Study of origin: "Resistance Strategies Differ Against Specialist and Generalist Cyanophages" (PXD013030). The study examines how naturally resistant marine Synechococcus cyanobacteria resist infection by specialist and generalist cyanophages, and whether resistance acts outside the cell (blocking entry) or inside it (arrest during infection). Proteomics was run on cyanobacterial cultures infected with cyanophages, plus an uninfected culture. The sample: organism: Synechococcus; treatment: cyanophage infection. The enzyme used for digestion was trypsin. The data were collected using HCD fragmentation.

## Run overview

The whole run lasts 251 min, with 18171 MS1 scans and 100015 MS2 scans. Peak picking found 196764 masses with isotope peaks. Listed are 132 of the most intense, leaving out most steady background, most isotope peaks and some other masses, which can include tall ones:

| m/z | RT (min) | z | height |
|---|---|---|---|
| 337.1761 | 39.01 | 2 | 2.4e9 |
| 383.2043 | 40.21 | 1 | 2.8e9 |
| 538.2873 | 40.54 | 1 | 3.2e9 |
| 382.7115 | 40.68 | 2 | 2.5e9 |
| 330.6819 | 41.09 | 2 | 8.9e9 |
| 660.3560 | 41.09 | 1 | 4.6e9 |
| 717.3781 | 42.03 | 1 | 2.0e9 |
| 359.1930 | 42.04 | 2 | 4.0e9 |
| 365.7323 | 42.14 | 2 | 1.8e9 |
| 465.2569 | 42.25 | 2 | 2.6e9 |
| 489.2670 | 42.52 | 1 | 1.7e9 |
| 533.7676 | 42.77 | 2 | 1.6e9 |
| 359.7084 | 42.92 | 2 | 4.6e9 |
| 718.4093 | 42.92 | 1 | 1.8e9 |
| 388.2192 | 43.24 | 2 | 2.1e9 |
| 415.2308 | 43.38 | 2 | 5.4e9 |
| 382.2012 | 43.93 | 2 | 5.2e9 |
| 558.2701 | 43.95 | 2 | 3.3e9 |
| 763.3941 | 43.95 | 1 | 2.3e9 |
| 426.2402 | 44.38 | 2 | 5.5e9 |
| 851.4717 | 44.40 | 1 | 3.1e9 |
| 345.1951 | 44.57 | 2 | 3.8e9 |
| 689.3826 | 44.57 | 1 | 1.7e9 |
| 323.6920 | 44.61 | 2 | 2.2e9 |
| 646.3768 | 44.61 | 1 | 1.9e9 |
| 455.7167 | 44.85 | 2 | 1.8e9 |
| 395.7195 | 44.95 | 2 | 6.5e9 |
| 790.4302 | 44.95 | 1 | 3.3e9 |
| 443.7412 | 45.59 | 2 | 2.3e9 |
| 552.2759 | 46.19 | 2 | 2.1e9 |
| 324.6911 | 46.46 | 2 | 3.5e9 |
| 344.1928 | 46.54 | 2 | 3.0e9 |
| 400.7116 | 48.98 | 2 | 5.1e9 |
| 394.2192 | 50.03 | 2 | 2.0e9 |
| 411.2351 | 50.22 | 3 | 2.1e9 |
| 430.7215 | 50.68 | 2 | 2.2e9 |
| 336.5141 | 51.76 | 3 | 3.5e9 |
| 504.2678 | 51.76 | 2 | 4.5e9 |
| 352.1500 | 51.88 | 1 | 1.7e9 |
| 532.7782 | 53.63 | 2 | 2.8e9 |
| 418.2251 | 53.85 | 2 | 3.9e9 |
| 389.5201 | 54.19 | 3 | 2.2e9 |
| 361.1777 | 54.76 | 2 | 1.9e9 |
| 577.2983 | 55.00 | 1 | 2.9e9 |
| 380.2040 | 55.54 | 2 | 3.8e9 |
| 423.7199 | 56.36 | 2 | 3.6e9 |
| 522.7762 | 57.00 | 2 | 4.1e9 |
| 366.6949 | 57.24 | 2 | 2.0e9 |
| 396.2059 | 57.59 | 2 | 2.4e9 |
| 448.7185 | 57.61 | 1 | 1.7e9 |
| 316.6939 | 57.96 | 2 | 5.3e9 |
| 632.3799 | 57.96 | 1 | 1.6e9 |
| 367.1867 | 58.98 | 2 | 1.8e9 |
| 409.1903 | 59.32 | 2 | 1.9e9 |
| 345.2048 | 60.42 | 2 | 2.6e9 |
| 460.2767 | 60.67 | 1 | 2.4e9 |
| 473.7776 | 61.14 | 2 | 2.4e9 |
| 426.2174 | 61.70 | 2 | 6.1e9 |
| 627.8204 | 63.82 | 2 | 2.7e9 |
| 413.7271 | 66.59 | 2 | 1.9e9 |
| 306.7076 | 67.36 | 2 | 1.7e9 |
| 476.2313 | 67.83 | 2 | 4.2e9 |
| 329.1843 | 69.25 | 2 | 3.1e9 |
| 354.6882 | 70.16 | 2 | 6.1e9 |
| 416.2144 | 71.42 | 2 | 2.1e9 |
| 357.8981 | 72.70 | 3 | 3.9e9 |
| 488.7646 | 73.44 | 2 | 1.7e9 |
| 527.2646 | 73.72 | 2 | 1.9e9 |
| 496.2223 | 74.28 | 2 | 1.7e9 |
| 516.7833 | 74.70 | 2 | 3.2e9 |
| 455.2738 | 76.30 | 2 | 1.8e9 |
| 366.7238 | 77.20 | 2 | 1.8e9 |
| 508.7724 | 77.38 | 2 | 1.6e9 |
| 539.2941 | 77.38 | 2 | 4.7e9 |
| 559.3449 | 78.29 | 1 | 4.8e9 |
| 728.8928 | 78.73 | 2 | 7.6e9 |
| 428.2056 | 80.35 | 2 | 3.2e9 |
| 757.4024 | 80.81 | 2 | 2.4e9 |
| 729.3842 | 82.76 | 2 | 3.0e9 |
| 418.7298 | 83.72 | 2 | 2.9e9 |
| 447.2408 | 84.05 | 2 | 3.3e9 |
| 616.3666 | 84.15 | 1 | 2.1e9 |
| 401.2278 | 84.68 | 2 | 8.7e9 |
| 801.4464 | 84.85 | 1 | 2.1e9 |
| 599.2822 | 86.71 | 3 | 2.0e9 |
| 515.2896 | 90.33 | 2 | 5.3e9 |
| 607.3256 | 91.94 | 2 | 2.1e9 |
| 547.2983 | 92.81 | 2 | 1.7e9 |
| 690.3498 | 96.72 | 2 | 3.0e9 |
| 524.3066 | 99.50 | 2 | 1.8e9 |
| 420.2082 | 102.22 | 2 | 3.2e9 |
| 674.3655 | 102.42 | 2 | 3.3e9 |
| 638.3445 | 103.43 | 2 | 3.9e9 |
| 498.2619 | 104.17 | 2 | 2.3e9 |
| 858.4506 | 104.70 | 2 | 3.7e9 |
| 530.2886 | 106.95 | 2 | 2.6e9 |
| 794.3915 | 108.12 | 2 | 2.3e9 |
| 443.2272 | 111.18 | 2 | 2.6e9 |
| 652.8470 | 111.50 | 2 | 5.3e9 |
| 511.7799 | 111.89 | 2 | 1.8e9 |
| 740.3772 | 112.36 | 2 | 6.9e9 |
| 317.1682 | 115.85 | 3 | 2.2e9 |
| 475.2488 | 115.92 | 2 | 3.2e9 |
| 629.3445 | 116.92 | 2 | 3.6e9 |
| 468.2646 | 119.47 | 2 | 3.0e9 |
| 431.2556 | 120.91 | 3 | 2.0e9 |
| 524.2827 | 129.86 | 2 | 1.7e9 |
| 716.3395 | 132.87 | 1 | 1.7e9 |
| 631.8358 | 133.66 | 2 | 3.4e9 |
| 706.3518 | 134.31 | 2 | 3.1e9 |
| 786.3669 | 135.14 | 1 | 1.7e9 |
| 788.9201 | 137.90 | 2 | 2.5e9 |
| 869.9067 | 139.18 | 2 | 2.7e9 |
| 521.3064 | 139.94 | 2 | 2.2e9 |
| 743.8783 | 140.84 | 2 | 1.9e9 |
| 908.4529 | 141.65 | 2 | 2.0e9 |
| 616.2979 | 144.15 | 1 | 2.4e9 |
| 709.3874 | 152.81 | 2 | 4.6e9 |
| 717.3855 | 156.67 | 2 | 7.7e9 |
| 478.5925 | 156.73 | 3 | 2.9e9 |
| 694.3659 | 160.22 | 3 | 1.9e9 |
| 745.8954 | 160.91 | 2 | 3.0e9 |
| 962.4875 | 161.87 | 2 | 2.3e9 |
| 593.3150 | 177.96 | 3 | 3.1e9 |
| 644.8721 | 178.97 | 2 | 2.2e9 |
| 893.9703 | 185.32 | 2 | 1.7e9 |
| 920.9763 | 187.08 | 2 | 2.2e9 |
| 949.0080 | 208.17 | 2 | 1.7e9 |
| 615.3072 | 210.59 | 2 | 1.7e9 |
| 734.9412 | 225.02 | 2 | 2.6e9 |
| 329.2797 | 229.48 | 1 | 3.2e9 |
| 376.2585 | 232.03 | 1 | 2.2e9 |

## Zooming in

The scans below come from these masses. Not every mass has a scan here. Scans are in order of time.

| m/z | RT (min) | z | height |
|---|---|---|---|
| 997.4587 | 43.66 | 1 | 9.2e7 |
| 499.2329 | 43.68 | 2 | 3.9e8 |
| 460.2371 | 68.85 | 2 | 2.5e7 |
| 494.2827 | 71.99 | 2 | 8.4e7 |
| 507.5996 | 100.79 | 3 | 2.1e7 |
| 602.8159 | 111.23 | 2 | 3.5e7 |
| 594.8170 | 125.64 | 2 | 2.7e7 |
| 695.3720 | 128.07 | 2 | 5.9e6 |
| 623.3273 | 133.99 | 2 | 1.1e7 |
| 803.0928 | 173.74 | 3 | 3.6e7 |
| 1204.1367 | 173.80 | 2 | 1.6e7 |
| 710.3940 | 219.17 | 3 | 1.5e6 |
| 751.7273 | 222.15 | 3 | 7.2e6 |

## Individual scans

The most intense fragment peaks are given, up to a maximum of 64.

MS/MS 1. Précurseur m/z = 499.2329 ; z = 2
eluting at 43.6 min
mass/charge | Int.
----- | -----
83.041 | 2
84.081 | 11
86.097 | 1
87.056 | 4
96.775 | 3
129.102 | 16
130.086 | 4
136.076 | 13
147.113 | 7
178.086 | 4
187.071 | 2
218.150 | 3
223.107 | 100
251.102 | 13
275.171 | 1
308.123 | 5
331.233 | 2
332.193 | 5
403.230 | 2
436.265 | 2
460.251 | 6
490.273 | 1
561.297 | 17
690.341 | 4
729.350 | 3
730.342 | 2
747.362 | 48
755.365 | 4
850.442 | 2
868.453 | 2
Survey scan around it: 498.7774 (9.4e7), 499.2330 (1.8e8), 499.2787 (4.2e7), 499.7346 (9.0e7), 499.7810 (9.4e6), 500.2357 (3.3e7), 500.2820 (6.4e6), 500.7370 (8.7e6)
Best match: SYGETGAGQK, 0.99
Assigned peaks:
147.113 y1
275.171 y2
332.193 y3
403.230 y4
460.251 y5
561.297 y6
690.341 y7
747.362 y8
251.102 b2
308.123 b3
129.102 y1-H2O
130.086 y1-NH3
729.350 y8-H2O
730.342 y8-NH3
223.107 a2
187.071 internal-GE
84.081 immonium K-NH3
136.076 immonium Y

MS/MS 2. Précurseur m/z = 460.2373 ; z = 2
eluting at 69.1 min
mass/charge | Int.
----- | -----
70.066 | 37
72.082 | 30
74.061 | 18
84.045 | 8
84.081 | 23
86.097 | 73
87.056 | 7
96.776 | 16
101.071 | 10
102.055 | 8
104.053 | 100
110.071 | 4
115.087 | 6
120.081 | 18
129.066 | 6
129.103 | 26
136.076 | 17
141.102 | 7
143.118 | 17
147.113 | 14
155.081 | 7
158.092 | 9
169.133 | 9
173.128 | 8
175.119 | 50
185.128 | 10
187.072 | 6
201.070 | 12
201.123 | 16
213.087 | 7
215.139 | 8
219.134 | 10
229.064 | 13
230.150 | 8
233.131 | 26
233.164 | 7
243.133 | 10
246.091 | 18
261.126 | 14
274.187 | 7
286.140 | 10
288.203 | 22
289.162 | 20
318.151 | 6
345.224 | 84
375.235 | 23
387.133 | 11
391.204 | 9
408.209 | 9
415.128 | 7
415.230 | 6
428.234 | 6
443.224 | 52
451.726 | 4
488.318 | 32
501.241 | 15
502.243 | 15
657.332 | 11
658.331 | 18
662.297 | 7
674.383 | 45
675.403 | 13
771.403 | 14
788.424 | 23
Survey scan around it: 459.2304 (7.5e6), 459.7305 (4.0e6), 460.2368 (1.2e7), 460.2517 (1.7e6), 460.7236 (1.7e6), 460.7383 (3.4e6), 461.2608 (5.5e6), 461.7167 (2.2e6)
Best match: MNGEITVR, 0.99
Assigned peaks:
175.119 y1
274.187 y2
375.235 y3
488.318 y4
674.383 y6
788.424 y7
246.091 b2
158.092 y1-NH3
771.403 y7-NH3
229.064 b2-NH3
415.128 b4-NH3
451.726 precursor-NH3++
72.082 immonium V
74.061 immonium T
84.045 immonium E-H2O
86.097 immonium L/I
87.056 immonium N
102.055 immonium E
104.053 immonium M

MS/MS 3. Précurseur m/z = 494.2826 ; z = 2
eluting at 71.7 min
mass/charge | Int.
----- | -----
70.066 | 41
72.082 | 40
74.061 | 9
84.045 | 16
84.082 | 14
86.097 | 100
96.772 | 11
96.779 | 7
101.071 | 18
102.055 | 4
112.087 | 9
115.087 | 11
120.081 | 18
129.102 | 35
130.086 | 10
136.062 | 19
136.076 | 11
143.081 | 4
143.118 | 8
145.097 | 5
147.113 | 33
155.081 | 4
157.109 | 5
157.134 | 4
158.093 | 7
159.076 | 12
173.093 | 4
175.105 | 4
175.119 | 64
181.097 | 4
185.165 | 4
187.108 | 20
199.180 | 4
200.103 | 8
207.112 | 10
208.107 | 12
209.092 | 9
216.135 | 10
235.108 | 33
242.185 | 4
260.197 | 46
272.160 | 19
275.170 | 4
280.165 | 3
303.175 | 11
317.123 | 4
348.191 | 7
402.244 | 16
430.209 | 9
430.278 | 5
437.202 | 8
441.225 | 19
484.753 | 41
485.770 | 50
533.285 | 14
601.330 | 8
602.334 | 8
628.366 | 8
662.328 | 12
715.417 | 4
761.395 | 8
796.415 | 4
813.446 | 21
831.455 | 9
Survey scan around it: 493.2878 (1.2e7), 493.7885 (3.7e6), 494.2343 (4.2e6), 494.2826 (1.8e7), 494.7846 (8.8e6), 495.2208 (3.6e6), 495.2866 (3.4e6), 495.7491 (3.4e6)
Best match: RLEVLSDR, 0.80
Assigned peaks:
175.119 y1
831.455 y7
813.446 b7
157.109 y1-H2O
158.093 y1-NH3
796.415 b7-NH3
485.770 precursor-NH3++
72.082 immonium V
84.045 immonium E-H2O
86.097 immonium L/I
102.055 immonium E
112.087 immonium R-NH3

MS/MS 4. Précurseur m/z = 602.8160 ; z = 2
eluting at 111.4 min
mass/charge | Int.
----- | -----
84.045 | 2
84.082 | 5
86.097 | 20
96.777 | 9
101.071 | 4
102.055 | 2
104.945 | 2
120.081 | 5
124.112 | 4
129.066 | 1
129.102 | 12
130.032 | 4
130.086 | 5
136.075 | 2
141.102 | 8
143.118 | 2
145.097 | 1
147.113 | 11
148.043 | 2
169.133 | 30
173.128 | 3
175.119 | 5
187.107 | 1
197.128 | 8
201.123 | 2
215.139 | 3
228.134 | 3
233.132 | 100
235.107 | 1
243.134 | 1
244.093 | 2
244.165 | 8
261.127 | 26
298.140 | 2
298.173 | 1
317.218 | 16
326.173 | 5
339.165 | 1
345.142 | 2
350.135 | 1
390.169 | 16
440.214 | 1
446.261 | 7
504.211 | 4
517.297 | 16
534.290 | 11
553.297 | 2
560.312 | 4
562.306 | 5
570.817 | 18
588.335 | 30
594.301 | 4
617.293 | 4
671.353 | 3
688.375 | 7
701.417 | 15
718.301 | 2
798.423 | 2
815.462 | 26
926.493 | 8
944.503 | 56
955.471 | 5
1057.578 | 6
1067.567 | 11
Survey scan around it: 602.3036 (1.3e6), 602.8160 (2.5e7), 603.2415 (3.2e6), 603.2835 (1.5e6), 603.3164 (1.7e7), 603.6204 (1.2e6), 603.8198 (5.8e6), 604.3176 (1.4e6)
Best match: M[Oxidation]IENLAAEGLK, 0.99
Assigned peaks:
147.113 y1
317.218 y3
446.261 y4
517.297 y5
588.335 y6
701.417 y7
815.462 y8
944.503 y9
1057.578 y10
261.127 b2
390.169 b3
504.211 b4
617.293 b5
129.102 y1-H2O
130.086 y1-NH3
926.493 y9-H2O
197.128 b2-CH4SO
326.173 b3-CH4SO
440.214 b4-CH4SO
553.297 b5-CH4SO
233.132 a2
570.817 precursor-CH4SO++
594.301 precursor-NH3++
215.139 internal-IE-CO
228.134 internal-NL
243.134 internal-IE
244.093 internal-EN
84.045 immonium E-H2O
84.082 immonium K-NH3
86.097 immonium L/I
102.055 immonium E

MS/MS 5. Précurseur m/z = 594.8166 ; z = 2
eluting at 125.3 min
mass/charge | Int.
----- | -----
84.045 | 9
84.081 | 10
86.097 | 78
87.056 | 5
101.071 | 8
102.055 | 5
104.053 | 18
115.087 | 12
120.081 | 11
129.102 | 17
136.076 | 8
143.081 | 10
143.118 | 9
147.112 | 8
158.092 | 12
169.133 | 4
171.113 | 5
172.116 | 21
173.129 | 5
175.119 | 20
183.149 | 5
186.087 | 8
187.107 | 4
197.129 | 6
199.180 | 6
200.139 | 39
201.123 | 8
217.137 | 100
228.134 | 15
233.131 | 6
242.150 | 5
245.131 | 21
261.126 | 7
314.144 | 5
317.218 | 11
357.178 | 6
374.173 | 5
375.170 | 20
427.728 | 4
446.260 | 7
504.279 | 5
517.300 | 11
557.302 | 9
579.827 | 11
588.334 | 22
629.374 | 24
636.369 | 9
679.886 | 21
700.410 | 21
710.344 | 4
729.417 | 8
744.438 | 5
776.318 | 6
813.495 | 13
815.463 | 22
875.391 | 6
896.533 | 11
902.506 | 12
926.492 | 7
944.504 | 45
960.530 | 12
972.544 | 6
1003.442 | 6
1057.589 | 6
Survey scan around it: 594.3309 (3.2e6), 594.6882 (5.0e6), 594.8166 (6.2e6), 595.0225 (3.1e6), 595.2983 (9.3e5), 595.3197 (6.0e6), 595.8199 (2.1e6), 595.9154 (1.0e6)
Relative to scan 4, the neutral mass is about 16.00 Da lighter. The peaks in common include that scan's y1, y3, y4, y5, y6, y8, y9 and y10. Moved by the same mass: scan 4's b2 to 245.131, b3 to 374.173.
Best match: MIENLAAEGLK, 0.99
Assigned peaks:
147.112 y1
317.218 y3
446.260 y4
517.300 y5
588.334 y6
815.463 y8
944.504 y9
1057.589 y10
245.131 b2
374.173 b3
129.102 y1-H2O
926.492 y9-H2O
217.137 a2
115.087 internal-AA-CO
143.081 internal-AA
143.118 internal-GL-CO
171.113 internal-GL
200.139 internal-NL-CO
228.134 internal-NL
357.178 internal-IEN
84.045 immonium E-H2O
84.081 immonium K-NH3
86.097 immonium L/I
87.056 immonium N
102.055 immonium E
104.053 immonium M

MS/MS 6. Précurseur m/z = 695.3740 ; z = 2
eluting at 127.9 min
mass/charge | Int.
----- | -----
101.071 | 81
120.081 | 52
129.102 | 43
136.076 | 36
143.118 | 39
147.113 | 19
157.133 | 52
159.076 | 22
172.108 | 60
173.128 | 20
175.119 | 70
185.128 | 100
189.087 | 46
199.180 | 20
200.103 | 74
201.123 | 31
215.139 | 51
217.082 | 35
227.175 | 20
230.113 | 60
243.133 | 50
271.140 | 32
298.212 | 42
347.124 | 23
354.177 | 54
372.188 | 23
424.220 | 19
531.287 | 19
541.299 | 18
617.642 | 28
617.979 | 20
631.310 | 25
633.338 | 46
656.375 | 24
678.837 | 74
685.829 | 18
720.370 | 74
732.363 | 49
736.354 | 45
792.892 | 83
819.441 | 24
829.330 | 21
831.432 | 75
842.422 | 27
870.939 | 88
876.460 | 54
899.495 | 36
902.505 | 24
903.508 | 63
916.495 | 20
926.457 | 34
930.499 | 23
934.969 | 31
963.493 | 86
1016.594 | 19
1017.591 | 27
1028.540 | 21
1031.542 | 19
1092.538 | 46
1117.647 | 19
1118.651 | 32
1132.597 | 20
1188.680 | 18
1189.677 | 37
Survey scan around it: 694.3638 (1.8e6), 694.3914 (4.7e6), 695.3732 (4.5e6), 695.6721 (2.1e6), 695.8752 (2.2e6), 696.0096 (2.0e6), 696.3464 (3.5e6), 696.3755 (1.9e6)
Best match: ALLESGVSPM[Oxidation]TLR, 0.99
Assigned peaks:
175.119 y1
633.338 y5
720.370 y6
819.441 y7
876.460 y8
963.493 y9
1092.538 y10
185.128 b2
298.212 b3
656.375 y6-CH4SO
899.495 y9-CH4SO
1028.540 y10-CH4SO
157.133 a2

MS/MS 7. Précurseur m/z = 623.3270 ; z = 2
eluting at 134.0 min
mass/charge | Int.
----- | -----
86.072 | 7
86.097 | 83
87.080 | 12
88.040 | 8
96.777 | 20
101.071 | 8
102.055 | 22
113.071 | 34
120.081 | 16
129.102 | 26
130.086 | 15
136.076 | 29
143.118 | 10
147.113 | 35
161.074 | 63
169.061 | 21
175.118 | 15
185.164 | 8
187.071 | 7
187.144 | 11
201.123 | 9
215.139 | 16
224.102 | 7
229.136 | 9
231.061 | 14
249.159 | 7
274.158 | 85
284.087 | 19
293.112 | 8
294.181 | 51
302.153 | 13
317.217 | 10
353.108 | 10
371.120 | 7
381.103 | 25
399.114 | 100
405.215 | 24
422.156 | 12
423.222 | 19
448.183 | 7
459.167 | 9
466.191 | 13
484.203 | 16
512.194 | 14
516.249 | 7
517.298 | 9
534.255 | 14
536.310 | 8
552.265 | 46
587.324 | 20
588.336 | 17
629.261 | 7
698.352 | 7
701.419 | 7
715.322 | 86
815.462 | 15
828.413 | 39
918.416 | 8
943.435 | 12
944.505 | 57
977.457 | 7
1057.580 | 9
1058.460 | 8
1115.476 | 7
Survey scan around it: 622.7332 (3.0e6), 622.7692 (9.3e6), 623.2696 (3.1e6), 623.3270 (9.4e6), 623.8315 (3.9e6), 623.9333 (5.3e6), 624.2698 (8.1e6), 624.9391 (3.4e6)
Against scan 5, the neutral mass is about 57.02 Da heavier. The peaks in common include scan 5's y1, y3, y5, y6, y8, y9 and y10. Moved by the same mass: scan 5's b2 to 302.153.
Best match: [Carbamidomethyl]-MIENLAAEGLK, 0.70 or M[Carbamidomethyl]IENLAAEGLK, 0.15
The doubt is over which residue is modified.
Assigned peaks (best match):
147.113 y1
317.217 y3
517.298 y5
588.336 y6
701.419 y7
815.462 y8
944.505 y9
1057.580 y10
302.153 b2
129.102 y1-H2O
130.086 y1-NH3
161.074 a1
274.158 a2
86.097 immonium L/I
102.055 immonium E

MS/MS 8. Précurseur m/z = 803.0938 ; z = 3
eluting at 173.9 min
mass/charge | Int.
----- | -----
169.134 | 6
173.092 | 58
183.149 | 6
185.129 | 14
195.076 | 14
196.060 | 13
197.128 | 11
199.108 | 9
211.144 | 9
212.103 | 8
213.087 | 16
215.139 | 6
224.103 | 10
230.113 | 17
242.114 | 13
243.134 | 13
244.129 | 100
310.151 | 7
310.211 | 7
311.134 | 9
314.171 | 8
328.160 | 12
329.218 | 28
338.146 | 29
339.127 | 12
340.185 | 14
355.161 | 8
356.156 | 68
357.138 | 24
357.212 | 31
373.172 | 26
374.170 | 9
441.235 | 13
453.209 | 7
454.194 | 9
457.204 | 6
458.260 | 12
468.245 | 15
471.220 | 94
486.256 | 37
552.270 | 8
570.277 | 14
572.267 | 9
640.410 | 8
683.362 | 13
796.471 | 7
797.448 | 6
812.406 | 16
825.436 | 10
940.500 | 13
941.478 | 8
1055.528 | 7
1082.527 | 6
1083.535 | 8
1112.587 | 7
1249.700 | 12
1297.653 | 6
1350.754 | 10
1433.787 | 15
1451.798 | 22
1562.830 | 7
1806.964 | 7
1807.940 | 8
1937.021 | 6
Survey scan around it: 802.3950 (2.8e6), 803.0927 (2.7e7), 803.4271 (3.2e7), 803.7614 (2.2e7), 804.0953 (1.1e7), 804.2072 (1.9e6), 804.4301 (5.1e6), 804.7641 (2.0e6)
Best match: TAAIEPLETEIEKPVITTPGSNP, 0.99
Assigned peaks:
230.113 y2
374.170 y4
471.220 y5
572.267 y6
173.092 b2
244.129 b3
357.212 b4
486.256 b5
825.436 b8
1055.528 b10
1297.653 b12
212.103 y2-H2O
213.087 y2-NH3
356.156 y4-H2O
357.138 y4-NH3
453.209 y5-H2O
454.194 y5-NH3
1806.964 y17-H2O
1807.940 y17-NH3
468.245 b5-H2O
329.218 a4
458.260 a5
169.134 internal-PV-CO
183.149 internal-PL-CO
185.129 internal-AI
197.128 internal-PV
199.108 internal-TP
211.144 internal-PL
215.139 internal-IT
224.103 internal-PGS-H2O
242.114 internal-PGS
243.134 internal-IE
310.211 internal-PVI
314.171 internal-AIE
340.185 internal-IEP
441.235 internal-PLET
570.277 internal-PLETE
683.362 internal-PLETEI

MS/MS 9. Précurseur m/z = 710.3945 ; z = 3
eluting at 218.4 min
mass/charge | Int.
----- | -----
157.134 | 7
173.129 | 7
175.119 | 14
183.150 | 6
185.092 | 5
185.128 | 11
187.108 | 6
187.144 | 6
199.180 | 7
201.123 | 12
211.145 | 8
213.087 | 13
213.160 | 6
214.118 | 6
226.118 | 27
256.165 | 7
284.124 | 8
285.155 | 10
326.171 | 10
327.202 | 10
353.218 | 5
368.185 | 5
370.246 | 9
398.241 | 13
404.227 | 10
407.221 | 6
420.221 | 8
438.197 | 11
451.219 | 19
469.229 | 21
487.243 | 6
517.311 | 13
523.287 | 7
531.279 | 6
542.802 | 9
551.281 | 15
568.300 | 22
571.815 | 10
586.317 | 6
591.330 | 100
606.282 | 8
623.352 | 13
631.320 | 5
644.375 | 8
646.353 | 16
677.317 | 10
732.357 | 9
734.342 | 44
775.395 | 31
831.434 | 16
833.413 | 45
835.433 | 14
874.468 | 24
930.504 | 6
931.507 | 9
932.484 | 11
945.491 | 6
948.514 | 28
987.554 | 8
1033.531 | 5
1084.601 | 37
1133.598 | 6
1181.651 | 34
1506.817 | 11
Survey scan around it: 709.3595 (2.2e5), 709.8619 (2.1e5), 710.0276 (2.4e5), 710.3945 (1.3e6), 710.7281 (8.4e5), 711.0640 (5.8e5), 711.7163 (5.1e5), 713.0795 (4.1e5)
Best match: LAAAAPQPDLPPLVEELTQR, 0.99
Assigned peaks:
175.119 y1
404.227 y3
517.311 y4
646.353 y5
775.395 y6
874.468 y7
987.554 y8
1084.601 y9
542.802 y9++
1181.651 y10
591.330 y10++
1506.817 y13
185.128 b2
256.165 b3
327.202 b4
398.241 b5
623.352 b7
835.433 b9
948.514 b10
930.504 b10-H2O
157.134 a2
370.246 a5
183.150 internal-LP-CO
185.092 internal-PD-CO
211.145 internal-LP
213.087 internal-PD
213.160 internal-LV
214.118 internal-AAA
226.118 internal-PQ
285.155 internal-AAAA
326.171 internal-PDL
438.197 internal-PQPD
551.281 internal-PQPDL
568.300 internal-PLVEE

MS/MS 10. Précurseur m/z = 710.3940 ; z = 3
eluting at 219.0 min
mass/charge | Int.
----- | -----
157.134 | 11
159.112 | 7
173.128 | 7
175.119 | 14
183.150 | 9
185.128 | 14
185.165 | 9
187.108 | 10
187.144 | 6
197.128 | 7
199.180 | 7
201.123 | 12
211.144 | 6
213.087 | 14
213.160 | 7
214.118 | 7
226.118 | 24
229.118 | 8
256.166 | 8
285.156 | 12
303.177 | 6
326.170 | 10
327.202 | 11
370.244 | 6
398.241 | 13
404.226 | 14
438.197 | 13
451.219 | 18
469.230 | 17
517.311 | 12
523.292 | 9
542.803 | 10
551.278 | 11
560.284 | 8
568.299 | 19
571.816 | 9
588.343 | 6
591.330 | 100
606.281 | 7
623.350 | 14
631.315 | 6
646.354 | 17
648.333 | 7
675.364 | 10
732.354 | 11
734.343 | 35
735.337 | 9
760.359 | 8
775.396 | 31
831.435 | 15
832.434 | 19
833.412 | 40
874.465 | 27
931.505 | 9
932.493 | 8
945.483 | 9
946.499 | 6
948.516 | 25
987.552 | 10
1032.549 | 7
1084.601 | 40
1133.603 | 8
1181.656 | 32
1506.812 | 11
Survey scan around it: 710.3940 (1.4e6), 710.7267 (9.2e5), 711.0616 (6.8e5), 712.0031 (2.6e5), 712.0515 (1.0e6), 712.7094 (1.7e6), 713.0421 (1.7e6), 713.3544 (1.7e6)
The same precursor as scan 9. Shared peaks include that scan's y6, y7, y8, y9, y9++, y10, y10++ and y13.
Best match: LAAAAPQPDLPPLVEELTQR, 0.99
Assigned peaks:
175.119 y1
303.177 y2
404.226 y3
517.311 y4
646.354 y5
775.396 y6
874.465 y7
987.552 y8
1084.601 y9
542.803 y9++
1181.656 y10
591.330 y10++
1506.812 y13
185.128 b2
256.166 b3
327.202 b4
398.241 b5
623.350 b7
948.516 b10
157.134 a2
370.244 a5
183.150 internal-LP-CO
185.165 internal-LV-CO
201.123 internal-DL-CO
211.144 internal-LP
213.087 internal-PD
213.160 internal-LV
214.118 internal-AAA
226.118 internal-PQ
229.118 internal-DL
285.156 internal-AAAA
326.170 internal-PDL
438.197 internal-PQPD
568.299 internal-PLVEE
648.333 internal-PQPDLP

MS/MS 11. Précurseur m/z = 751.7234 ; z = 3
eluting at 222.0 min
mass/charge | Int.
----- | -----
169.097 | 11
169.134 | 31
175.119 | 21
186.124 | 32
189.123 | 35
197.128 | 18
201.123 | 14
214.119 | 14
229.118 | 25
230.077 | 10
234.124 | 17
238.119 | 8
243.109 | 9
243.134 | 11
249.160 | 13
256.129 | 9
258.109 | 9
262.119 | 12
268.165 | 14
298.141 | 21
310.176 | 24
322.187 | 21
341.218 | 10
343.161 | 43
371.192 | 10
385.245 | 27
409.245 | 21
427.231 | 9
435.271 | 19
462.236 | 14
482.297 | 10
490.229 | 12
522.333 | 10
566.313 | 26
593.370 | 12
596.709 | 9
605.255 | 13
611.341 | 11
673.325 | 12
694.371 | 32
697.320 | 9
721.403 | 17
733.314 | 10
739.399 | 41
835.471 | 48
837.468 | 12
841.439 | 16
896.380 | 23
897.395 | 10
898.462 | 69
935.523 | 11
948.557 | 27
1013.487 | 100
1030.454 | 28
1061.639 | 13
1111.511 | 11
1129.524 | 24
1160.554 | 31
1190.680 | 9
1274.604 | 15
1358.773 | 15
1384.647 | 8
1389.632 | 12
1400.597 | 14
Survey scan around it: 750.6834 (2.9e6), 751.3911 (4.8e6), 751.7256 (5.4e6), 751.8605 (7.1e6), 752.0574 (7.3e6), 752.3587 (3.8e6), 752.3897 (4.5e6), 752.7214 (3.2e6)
Best match: YLSSVM[Oxidation]FADVPTGIIEQPVAV isolated at M+1, 0.90
Assigned peaks:
189.123 y2
385.245 y4
697.320 b6
1030.454 b9
1129.524 b10
1384.647 b13
1111.511 b10-H2O
249.160 a2

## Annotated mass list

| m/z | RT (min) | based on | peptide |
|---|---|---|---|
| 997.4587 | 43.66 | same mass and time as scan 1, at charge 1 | SYGETGAGQK |
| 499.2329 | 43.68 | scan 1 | SYGETGAGQK |
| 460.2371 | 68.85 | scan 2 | MNGEITVR |
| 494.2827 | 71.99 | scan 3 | RLEVLSDR (uncertain) |
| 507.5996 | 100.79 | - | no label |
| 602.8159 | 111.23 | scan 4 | M[Oxidation]IENLAAEGLK |
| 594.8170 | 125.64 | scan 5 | MIENLAAEGLK |
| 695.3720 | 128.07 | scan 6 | ALLESGVSPM[Oxidation]TLR |
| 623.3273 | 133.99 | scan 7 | [Carbamidomethyl]-MIENLAAEGLK (site uncertain) |
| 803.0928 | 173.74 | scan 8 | TAAIEPLETEIEKPVITTPGSNP |
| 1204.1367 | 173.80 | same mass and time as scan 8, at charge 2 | TAAIEPLETEIEKPVITTPGSNP |
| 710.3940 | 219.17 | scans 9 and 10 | LAAAAPQPDLPPLVEELTQR |
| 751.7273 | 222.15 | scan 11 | YLSSVM[Oxidation]FADVPTGIIEQPVAV isolated at M+1 |